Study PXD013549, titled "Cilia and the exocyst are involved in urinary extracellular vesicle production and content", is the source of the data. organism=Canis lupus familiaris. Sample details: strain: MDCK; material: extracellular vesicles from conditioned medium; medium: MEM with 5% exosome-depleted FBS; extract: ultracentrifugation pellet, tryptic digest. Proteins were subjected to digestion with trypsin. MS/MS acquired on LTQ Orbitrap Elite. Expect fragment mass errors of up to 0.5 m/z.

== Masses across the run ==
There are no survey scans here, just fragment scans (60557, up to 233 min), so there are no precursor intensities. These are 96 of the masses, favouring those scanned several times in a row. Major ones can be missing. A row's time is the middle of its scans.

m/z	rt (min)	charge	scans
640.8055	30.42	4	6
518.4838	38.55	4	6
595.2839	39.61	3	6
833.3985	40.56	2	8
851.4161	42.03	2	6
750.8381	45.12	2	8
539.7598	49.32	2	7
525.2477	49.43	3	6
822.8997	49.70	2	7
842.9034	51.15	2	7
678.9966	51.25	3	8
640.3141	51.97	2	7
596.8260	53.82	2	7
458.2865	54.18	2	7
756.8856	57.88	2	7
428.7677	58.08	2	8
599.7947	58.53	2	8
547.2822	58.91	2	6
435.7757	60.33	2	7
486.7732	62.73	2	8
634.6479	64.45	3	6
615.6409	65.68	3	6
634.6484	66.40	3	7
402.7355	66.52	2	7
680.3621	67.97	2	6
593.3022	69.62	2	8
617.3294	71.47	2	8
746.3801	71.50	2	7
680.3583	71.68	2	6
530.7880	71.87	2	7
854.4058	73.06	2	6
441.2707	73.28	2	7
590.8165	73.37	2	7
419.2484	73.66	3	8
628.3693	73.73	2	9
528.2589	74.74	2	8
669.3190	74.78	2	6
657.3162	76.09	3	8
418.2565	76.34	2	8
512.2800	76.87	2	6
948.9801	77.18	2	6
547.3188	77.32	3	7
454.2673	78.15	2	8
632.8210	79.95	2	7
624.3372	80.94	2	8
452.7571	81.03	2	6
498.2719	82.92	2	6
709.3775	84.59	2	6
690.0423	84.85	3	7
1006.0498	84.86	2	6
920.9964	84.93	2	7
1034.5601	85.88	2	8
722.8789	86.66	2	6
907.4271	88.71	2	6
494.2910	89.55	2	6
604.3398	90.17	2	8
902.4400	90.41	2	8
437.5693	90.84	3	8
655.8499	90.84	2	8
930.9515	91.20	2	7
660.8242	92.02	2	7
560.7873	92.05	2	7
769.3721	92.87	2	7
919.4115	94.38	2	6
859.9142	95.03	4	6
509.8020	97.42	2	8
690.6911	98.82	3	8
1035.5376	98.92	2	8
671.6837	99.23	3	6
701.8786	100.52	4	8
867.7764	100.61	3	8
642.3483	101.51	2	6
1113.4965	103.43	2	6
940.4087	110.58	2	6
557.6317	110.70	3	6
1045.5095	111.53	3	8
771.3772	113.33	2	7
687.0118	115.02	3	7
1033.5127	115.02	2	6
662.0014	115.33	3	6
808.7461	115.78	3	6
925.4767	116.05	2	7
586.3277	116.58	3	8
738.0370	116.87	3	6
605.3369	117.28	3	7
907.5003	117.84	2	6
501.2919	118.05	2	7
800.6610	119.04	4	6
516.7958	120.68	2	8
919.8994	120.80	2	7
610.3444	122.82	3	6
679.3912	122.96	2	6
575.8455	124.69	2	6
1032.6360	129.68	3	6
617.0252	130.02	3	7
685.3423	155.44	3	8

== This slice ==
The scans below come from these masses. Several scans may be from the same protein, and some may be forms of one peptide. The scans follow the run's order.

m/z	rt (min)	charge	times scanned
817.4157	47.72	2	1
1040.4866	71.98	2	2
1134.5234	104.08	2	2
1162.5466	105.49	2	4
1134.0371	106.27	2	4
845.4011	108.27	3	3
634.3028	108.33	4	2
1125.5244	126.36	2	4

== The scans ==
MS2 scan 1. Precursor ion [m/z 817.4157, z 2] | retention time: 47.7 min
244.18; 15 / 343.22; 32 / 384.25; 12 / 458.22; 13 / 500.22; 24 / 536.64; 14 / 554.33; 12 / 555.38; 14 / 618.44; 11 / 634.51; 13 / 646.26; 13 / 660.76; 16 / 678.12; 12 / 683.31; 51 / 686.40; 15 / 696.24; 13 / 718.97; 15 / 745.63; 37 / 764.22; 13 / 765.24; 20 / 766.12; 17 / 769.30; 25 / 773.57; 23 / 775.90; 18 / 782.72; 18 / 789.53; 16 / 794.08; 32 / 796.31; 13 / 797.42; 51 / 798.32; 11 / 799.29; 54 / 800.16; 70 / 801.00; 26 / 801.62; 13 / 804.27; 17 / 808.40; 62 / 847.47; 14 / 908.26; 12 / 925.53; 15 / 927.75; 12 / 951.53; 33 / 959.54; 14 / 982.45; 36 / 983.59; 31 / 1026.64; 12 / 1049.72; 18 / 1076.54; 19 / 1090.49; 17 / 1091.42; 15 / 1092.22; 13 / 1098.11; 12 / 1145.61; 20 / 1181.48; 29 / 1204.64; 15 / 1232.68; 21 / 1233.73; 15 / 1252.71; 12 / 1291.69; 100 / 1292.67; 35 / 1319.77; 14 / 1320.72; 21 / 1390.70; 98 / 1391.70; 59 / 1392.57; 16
Fragment ions: 1291.69: b(13) | 1390.70: b(14) | 808.40: precursor-18^2 | 1391.70: b(14) iso1 | 683.31: y(6) | 797.42: y(7) | 745.63: y(14)^2 | 982.45: y(9) | 1292.67: b(13) iso1 | 951.53: b(10) | 343.22: y(3) | 1232.68: y(11) | 1145.61: y(10) | 244.18: y(2) | 1233.73: y(11) iso1 | 925.53: y(8) | 1319.77: y(12) | 458.22: y(4) | 384.25: b(5)-18 | 798.32: y(7) iso1
Assignment: GSGISSYGKNPQDVPK
Assignment confidence: secure, 99%
Source protein: apyrase (ENTPD3, A0A8C0RIZ1)

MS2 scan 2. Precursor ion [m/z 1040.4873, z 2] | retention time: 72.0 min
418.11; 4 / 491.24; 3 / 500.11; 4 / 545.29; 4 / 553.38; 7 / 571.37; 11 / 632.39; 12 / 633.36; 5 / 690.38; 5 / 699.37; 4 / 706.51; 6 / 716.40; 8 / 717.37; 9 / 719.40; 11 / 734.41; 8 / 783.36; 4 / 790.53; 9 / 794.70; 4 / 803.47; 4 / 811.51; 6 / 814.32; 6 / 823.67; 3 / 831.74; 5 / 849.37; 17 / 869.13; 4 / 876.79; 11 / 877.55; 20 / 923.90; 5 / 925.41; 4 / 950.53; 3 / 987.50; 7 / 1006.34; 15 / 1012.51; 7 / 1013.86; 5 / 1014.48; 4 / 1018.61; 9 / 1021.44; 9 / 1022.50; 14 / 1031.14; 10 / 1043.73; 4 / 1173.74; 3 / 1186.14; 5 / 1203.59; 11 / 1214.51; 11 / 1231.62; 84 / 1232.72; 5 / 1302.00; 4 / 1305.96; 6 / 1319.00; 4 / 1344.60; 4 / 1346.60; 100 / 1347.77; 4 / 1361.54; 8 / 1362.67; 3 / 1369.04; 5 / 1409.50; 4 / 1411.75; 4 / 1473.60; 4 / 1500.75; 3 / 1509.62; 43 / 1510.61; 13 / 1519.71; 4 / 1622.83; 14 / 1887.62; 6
Fragment ions: 1346.60: y(12) | 1231.62: y(11) | 1509.62: y(13) | 877.55: y(8) | 849.37: b(7) | 1006.34: y(9) | 1622.83: y(14) | 1510.61: y(13) iso1 | 632.39: y(5) | 571.37: b(5) | 1214.51: y(11)-17 | 1203.59: b(10) | 719.40: y(6) | 717.37: b(6)-17 | 790.53: y(7) | 716.40: b(6)-18 | 734.41: b(6) | 1361.54: b(12) | 553.38: b(5)-18 | 706.51: a(6) | 1232.72: y(11) iso1 | 633.36: y(5) iso1 | 1347.77: y(12) iso1 | 925.41: y(16)^2 | 1344.60: b(12)-17 | 545.29: y(4) | 1362.67: b(12) iso1
Assignment: ETNLLYDPQESASSNQQR
Assignment confidence: secure, 99%
Source protein: Aminopeptidase (ENPEP, A0A8C0P9A0)

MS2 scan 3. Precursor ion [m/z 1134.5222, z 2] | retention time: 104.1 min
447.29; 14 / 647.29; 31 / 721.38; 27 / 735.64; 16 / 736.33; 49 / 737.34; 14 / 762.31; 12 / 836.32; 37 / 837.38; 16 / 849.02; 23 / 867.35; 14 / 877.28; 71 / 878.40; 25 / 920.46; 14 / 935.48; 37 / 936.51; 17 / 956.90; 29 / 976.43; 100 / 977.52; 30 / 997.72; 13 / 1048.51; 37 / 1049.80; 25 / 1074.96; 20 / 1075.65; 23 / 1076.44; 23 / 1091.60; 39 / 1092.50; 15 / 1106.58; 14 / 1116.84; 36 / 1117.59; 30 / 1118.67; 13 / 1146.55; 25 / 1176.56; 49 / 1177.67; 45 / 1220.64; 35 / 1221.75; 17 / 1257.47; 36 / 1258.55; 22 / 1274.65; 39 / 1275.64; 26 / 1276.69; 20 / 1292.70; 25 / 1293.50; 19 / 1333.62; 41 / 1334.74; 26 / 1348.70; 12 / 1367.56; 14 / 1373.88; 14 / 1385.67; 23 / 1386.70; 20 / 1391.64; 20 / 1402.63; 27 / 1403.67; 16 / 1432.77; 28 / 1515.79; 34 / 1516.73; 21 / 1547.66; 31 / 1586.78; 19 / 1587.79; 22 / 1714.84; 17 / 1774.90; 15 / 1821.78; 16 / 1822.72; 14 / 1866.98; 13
Fragment ions: 976.43: y(9) | 877.28: y(8) | 736.33: b(6)-17 | 1176.56: b(10)-17 | 1177.67: b(10)-17 iso1 | 1274.65: y(12) | 1515.79: y(14) | 647.29: y(6) | 1402.63: y(13) | 878.40: y(8) iso1 | 1292.70: b(11) | 1146.55: y(11) | 849.02: y(16)-18^2 | 1385.67: y(13)-17 | 1587.79: y(15) iso1 | 1516.73: y(14) iso1 | 1391.64: b(12) | 1386.70: y(13)-17 iso1 | 1586.78: y(15) | 1714.84: y(16) | 1403.67: y(13) iso1 | 1821.78: b(16) | 447.29: y(4) | 1822.72: b(16) iso1 | 737.34: b(6)-17 iso1 | 762.31: y(7)
Assignment: QFYDQALQQAVVDDEANN(+0.98)AK
Assignment confidence: uncertain, 45%
Also possible: QFYDQALQQAVVDDEAN(+0.98)NAK (uncertain, 45%); anything else (outside chance, 10%)
The peaks do not settle the modification site.
Source protein: Tetraspanin (A0A8C0NNR9)

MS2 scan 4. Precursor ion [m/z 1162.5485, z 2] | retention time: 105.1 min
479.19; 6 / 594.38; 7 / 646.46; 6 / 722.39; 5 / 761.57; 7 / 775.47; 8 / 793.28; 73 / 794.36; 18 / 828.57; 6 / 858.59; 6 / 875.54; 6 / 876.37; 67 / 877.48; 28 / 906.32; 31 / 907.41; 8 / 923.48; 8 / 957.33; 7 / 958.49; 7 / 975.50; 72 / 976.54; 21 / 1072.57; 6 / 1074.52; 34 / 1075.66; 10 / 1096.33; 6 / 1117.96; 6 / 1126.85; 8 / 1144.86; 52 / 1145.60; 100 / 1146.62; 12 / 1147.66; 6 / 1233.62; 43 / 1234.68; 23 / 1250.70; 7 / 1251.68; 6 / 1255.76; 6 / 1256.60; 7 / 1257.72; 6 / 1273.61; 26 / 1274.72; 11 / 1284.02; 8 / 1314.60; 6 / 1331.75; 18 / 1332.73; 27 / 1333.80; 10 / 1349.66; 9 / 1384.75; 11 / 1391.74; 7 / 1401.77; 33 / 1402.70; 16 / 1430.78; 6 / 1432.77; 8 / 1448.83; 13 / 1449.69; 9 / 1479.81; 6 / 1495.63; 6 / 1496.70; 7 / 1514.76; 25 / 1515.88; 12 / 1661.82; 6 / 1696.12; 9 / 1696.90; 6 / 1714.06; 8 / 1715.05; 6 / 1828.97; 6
Fragment ions: 1145.60: y(11) | 793.28: b(6)-17 or y(15)^2 | 975.50: y(9) | 876.37: y(8) | 1233.62: b(10)-17 | 1074.52: y(10) | 1401.77: y(13) | 906.32: b(7)-17 or y(17)-18^2 | 877.48: y(8) iso1 | 1332.73: b(11)-17 | 1273.61: y(12) | 1514.76: y(14) | 1234.68: b(10)-17 iso1 | 976.54: y(9) iso1 | 1331.75: b(11)-18 | 1402.70: y(13) iso1 | 1448.83: b(12) | 1515.88: y(14) iso1 | 1146.62: y(11) iso1 | 1274.72: y(12) iso1 | 1384.75: y(13)-17 | 1333.80: b(11)-17 iso1 | 1075.66: y(10) iso1 | 1349.66: b(11) | 1449.69: b(12) iso1 | 1714.06: y(16) | 923.48: b(7) | 761.57: y(7) | 1256.60: y(12)-17 | 1496.70: y(14)-18 | 1250.70: b(10) | 594.38: b(4)-17 | 1430.78: b(12)-18 | 1255.76: y(12)-18 | 1661.82: b(14)-17 | 646.46: y(6) | 479.19: b(3)-17 | 1257.72: y(12)-17 iso1 | 1251.68: b(10) iso1 | 1828.97: y(17) | 1715.05: y(16) iso1 | 722.39: b(5)-17
Assignment: (+57.02)-QFYDQALQQAVVDDEANNAK
Assignment confidence: uncertain, 55%
Also possible: anything else (uncertain, 45%)
Source protein: Tetraspanin (A0A8C0NNR9), if the peptide is right

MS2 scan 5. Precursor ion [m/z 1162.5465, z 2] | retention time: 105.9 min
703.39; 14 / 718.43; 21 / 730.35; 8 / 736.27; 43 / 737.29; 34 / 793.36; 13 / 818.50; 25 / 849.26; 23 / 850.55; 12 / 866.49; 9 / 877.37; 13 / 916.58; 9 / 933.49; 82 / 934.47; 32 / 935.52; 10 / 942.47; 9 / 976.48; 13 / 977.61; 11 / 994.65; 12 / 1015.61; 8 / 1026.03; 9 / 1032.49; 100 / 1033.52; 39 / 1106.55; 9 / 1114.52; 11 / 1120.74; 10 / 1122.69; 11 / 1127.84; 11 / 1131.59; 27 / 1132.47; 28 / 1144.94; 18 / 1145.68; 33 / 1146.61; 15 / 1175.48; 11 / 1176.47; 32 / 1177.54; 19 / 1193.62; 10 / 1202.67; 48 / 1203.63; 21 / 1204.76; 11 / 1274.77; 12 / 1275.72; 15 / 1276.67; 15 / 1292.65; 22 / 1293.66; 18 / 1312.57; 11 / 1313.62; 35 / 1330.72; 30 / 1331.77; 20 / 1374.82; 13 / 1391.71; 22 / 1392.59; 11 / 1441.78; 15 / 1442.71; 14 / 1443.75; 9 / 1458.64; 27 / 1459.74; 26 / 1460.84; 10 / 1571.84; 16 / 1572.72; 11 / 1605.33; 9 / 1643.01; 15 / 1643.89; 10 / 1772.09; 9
Fragment ions: 1032.49: y(9) | 933.49: y(8) | 1202.67: y(11) | 736.27: b(6)-17 | 1033.52: y(9) iso1 | 1313.62: y(12)-17 | 934.47: y(8) iso1 | 1330.72: y(12) | 1458.64: y(13) | 1131.59: y(10) | 1459.74: y(13) iso1 | 818.50: y(7) | 1292.65: b(11) | 1391.71: b(12) | 1203.63: y(11) iso1 | 1331.77: y(12) iso1 | 1293.66: b(11) iso1 | 1571.84: y(14) | 1643.01: y(15) | 1275.72: b(11)-17 | 1276.67: b(11)-17 iso1 | 703.39: y(6) | 976.48: b(8)-18 | 994.65: b(8) | 1572.72: y(14) iso1 | 1392.59: b(12) iso1 | 1114.52: y(10)-17 | 1122.69: b(9) | 1193.62: b(10) | 1643.89: y(15) iso1 | 866.49: b(7)
Assignment: QFYDQALQQAVVDDE(+57.02)ANNAK
Assignment confidence: uncertain, 50%
Also possible: QFYDQALQQAVVDD(+57.02)EANNAK (outside chance, 10%); QFYDQALQQAVVDDEANNAK(+57.02) (outside chance, 10%); anything else (outside chance, 30%)
The peaks do not settle the modification site.
Source protein: Tetraspanin (A0A8C0NNR9), if the peptide is right

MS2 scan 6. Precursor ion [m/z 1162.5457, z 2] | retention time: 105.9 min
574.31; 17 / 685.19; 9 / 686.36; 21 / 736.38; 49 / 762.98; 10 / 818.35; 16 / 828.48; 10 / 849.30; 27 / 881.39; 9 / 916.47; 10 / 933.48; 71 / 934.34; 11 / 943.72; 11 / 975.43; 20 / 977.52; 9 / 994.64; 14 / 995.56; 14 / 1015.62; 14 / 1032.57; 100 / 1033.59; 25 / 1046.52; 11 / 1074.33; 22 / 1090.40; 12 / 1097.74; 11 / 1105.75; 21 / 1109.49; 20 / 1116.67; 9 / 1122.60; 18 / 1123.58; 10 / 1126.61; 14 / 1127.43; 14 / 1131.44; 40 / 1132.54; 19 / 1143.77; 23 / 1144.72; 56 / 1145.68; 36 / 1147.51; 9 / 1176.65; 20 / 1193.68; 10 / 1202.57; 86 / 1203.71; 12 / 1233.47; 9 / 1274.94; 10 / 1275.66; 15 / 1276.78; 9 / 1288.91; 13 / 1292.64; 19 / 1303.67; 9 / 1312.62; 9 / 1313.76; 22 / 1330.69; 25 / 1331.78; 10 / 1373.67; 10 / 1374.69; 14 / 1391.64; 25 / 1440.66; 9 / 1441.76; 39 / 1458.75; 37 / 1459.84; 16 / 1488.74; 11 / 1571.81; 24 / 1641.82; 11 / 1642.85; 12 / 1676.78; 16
Fragment ions: 1032.57: y(9) | 1202.57: y(11) | 933.48: y(8) | 736.38: b(6)-17 | 1131.44: y(10) | 1458.75: y(13) | 1391.64: b(12) | 1330.69: y(12) | 1033.59: y(9) iso1 | 1571.81: y(14) | 686.36: y(6)-17 | 1176.65: b(10)-17 | 1132.54: y(10) iso1 | 1292.64: b(11) | 1122.60: b(9) | 574.31: y(5) | 818.35: y(7) | 1459.84: y(13) iso1 | 1275.66: b(11)-17 | 994.64: b(8) | 1374.69: b(12)-17 | 1642.85: y(15) | 1203.71: y(11) iso1 | 943.72: y(17)^2 | 934.34: y(8) iso1 | 1488.74: b(13)-18 | 1373.67: b(12)-18 | 916.47: y(8)-17 | 1193.68: b(10) | 1123.58: b(9) iso1 | 1331.78: y(12) iso1 | 977.52: b(8)-17 | 1312.62: y(12)-18 | 1276.78: b(11)-17 iso1
Assignment: QFYDQALQQAVVDDEANNAK(+57.02)
Assignment confidence: outside chance, 30%
Also possible: QFYDQALQQAVVDDE(+57.02)ANNAK (outside chance, 20%); QFYDQALQQAVVDD(+57.02)EANNAK (outside chance, 10%); anything else (uncertain, 40%)
The peaks do not settle the modification site.
Source protein: Tetraspanin (A0A8C0NNR9), if the peptide is right

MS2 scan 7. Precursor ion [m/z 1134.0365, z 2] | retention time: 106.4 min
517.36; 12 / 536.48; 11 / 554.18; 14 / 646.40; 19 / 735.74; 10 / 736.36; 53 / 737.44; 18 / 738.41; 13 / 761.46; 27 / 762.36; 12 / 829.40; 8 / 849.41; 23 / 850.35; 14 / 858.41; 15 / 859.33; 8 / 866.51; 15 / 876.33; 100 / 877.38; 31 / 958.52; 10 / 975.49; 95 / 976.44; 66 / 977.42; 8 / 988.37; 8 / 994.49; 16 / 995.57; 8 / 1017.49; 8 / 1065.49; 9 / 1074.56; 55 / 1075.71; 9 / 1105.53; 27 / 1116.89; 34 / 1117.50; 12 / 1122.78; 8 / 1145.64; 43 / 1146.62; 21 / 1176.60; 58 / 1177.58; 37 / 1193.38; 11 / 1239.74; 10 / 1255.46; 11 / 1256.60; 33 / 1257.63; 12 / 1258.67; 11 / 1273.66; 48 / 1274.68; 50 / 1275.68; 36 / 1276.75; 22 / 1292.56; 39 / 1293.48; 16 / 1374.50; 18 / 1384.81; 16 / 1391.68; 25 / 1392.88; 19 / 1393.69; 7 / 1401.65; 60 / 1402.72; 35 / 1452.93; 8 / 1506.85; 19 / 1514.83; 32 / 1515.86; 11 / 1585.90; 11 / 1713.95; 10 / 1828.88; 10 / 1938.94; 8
Fragment ions: 876.33: y(8) | 975.49: y(9) | 976.44: y(9) iso1 | 1401.65: y(13) | 1176.60: b(10)-17 | 1074.56: y(10) | 736.36: b(6)-17 | 1274.68: b(11)-18 | 1273.66: y(12) | 1145.64: y(11) | 1292.56: b(11) | 1177.58: b(10)-17 iso1 | 1275.68: b(11)-18 iso1 | 1402.72: y(13) iso1 | 1514.83: y(14) | 877.38: y(8) iso1 | 1105.53: b(9)-17 | 761.46: y(7) | 1391.68: b(12) | 849.41: b(7)-17 | 1146.62: y(11) iso1 | 1506.85: b(13) | 646.40: y(6) | 1392.88: b(12) iso1 | 737.44: b(6)-17 iso1 | 994.49: b(8) | 1293.48: b(11) iso1 | 866.51: b(7) | 858.41: y(8)-18 | 554.18: b(4) | 850.35: b(7)-17 iso1 | 762.36: y(7) iso1 | 517.36: y(5) | 1585.90: y(15) | 1193.38: b(10) | 1515.86: y(14) iso1 | 958.52: y(9)-17 | 1828.88: y(17) | 1713.95: y(16) | 1075.71: y(10) iso1 | 859.33: y(8)-18 iso1 | 1122.78: b(9) | 995.57: b(8) iso1
Assignment: QFYDQALQQAVVDDEANNAK
Assignment confidence: secure, 99%
Source protein: Tetraspanin (A0A8C0NNR9)

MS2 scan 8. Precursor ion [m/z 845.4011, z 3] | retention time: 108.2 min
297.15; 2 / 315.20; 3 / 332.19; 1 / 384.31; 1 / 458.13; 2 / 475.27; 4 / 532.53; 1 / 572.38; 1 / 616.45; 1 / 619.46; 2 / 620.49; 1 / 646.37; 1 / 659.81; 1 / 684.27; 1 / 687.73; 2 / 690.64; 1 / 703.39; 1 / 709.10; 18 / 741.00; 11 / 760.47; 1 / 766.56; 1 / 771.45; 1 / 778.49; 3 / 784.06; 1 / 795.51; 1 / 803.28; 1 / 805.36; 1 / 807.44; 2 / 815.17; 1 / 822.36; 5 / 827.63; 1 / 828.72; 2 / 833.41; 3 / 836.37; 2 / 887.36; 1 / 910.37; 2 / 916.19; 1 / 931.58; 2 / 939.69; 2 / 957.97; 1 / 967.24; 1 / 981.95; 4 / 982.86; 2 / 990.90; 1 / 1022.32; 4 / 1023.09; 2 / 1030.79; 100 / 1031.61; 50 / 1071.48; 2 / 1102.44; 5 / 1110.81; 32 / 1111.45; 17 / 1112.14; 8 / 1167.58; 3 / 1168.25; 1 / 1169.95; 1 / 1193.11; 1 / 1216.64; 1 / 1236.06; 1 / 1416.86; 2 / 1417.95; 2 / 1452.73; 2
Fragment ions: 1030.79: y(18)^2 | 1110.81: y(19)^2 | 1111.45: b(11)-18 | 741.00: y(19)^3 | 475.27: b(4) | 315.20: b(3) | 778.49: y(20)^3 | 910.37: y(15)^2
Assignment: NSLC(+57.02)PSGSNVISNLFKEDC(+57.02)HQK
Assignment confidence: probable, 90%
Source protein: Tetraspanin (A0A8C0NNR9)

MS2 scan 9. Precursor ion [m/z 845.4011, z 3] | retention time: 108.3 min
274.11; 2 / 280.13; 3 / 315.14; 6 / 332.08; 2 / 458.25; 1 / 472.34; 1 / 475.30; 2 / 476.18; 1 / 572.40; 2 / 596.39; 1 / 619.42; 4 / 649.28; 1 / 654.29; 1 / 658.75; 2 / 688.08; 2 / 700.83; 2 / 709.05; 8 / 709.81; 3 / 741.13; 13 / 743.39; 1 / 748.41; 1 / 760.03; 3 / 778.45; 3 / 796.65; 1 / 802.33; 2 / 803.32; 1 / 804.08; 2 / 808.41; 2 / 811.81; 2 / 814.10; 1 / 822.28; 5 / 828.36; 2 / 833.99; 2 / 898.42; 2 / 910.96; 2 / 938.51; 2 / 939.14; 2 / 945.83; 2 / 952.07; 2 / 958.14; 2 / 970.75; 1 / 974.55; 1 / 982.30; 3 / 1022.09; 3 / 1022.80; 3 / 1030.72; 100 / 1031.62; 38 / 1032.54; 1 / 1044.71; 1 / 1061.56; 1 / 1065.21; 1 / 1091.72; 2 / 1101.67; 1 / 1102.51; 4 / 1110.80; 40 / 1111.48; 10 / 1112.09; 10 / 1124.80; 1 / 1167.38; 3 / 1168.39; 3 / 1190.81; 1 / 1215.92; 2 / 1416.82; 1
The same precursor as scan 8 and at about the same time. The peaks in common include that scan's b(3), b(4), y(18)^2, y(19)^2, y(19)^3 and y(20)^3.
Fragment ions: 1030.72: y(18)^2 | 1110.80: y(19)^2 | 741.13: y(19)^3 | 1111.48: b(11)-18 | 315.14: b(3) | 760.03: y(12)^2 | 1167.38: y(20)^2 | 778.45: y(20)^3 | 475.30: b(4)
Assignment: NSLC(+57.02)PSGSNVISNLFKEDC(+57.02)HQK
Assignment confidence: secure, 99%
Source protein: Tetraspanin (A0A8C0NNR9)

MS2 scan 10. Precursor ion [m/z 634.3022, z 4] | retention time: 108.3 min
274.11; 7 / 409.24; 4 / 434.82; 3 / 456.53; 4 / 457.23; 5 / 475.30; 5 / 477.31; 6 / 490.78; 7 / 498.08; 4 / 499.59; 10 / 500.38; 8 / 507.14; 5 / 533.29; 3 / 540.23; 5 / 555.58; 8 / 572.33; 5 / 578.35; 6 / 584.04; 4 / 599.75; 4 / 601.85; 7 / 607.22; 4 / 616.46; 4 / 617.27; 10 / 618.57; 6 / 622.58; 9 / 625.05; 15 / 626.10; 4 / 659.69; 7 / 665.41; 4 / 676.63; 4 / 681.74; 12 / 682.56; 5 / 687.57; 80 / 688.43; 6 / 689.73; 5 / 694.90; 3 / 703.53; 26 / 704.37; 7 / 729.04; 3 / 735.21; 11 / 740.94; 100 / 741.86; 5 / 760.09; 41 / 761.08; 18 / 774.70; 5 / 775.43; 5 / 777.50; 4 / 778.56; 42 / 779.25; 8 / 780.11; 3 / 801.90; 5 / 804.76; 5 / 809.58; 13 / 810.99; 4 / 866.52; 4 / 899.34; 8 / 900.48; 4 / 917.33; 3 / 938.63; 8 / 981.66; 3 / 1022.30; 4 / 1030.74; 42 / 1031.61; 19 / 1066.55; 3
Same neutral mass as scan 8, at another charge and at about the same time. Shared peaks include that scan's b(4), y(18)^2, y(19)^3 and y(20)^3.
Fragment ions: 740.94: y(19)^3 | 687.57: y(18)^3 or y(5) | 1030.74: y(18)^2 | 778.56: y(20)^3 | 760.09: y(12)^2 | 703.53: y(11)^2 | 809.58: y(13)^2 | 899.34: b(9)-18 | 938.63: y(16)^2 | 457.23: b(4)-18 | 475.30: b(4) | 866.52: y(14)^2 | 900.48: b(9)-18 iso1 | 917.33: b(9)
Assignment: NSLC(+57.02)PSGSNVISNLFKEDC(+57.02)HQK
Assignment confidence: secure, 99%
Source protein: Tetraspanin (A0A8C0NNR9)

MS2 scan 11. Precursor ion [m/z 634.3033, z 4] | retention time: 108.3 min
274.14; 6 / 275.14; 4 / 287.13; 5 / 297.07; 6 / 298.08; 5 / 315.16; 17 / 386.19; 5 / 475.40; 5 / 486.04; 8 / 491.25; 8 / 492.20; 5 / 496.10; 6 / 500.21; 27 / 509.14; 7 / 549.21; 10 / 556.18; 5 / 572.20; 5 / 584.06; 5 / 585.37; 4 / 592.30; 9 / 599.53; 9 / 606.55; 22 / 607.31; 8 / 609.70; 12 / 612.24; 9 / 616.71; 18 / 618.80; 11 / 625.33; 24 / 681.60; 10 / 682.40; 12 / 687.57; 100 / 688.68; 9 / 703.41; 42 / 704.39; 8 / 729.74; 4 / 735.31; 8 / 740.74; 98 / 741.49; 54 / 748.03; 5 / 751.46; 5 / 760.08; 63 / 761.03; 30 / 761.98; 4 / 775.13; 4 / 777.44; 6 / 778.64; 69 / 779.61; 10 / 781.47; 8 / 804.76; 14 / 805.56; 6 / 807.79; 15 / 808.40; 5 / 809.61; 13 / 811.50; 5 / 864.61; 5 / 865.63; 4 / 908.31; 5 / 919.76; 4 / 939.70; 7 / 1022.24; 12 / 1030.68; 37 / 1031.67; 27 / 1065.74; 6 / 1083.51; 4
Same neutral mass as scan 8, in a different charge state and at about the same time. Recurring here: that scan's b(3), y(18)^2, y(19)^3 and y(20)^3.
Fragment ions: 687.57: y(18)^3 or y(5) | 740.74: y(19)^3 | 778.64: y(20)^3 | 760.08: y(12)^2 | 703.41: y(11)^2 | 1030.68: y(18)^2 | 315.16: b(3) | 809.61: y(13)^2 | 297.07: b(3)-18
Assignment: NSLC(+57.02)PSGSNVISNLFKEDC(+57.02)HQK
Assignment confidence: secure, 99%
Source protein: Tetraspanin (A0A8C0NNR9)

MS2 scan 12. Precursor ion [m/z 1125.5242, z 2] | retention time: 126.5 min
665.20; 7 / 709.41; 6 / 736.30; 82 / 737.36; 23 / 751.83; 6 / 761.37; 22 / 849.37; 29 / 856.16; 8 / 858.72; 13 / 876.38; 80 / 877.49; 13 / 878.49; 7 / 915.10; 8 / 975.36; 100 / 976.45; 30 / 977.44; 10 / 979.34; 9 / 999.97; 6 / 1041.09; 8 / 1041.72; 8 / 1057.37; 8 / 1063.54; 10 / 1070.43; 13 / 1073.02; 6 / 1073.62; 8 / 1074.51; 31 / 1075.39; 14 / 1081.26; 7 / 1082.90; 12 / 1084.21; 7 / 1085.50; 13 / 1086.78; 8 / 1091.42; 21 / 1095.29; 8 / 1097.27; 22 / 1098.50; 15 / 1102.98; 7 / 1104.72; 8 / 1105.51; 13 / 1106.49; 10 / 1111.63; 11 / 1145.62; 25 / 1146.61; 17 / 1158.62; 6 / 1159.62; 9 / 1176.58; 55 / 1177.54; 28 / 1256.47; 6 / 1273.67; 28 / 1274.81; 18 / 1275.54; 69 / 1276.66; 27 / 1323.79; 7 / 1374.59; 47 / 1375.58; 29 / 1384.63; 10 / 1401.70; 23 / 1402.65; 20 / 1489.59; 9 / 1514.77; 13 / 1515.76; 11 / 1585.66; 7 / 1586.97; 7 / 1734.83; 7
Compared with scan 7, the neutral mass is about 17.02 Da lighter. Recurring here: scan 7's y(8), y(9), y(10), y(11), y(12), y(13), y(14) and y(15). Shifted by that mass: that scan's b(7) to 849.37, b(8) to 977.44, b(9) to 1105.51, b(10) to 1176.58, b(11) to 1275.54.
Fragment ions: 975.36: y(9) | 736.30: b(6) | 876.38: y(8) | 1275.54: b(11) | 1176.58: b(10) | 1374.59: b(12) | 1074.51: y(10) | 976.45: y(9) iso1 | 1375.58: b(12) iso1 | 849.37: b(7) | 1177.54: b(10) iso1 | 1273.67: y(12) | 1276.66: b(11) iso1 | 1145.62: y(11) | 1401.70: y(13) | 737.36: b(6) iso1 | 761.37: y(7) | 1402.65: y(13) iso1 | 1274.81: y(12) iso1 | 1146.61: y(11) iso1 | 1075.39: y(10) iso1 | 1105.51: b(9) | 1514.77: y(14) | 877.49: y(8) iso1 | 1515.76: y(14) iso1 | 977.44: b(8) | 1106.49: b(9) iso1 | 1384.63: y(13)-17 | 1489.59: b(13) | 915.10: y(17)^2 | 1585.66: y(15) | 665.20: b(5) | 1158.62: b(10)-18
Assignment: (-17.03)-QFYDQALQQAVVDDEANNAK
Assignment confidence: secure, 99%
Source protein: Tetraspanin (A0A8C0NNR9)

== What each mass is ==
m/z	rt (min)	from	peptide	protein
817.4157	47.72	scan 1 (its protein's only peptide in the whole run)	GSGISSYGKNPQDVPK	ENTPD3 (rests on one peptide)
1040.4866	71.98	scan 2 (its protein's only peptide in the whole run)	ETNLLYDPQESASSNQQR	ENPEP (rests on one peptide)
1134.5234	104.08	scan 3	QFYDQALQQAVVDDEANN(+0.98)AK (site uncertain)	Tetraspanin (A0A8C0NNR9)
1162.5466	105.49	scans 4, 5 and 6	(+57.02)-QFYDQALQQAVVDDEANNAK (uncertain)	Tetraspanin (A0A8C0NNR9), if the peptide is right
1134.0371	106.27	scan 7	QFYDQALQQAVVDDEANNAK	Tetraspanin (A0A8C0NNR9)
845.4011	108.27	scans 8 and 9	NSLC(+57.02)PSGSNVISNLFKEDC(+57.02)HQK	Tetraspanin (A0A8C0NNR9)
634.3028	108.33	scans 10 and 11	NSLC(+57.02)PSGSNVISNLFKEDC(+57.02)HQK	Tetraspanin (A0A8C0NNR9)
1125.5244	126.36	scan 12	(-17.03)-QFYDQALQQAVVDDEANNAK	Tetraspanin (A0A8C0NNR9)

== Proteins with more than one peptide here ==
- Scans 3, 7, 8, 9, 10, 11 and 12: 2 peptides of Tetraspanin (A0A8C0NNR9). These scans cover residues 430-449 and 477-498 of its 541 residues. Scans 4, 5 and 6 may belong here too.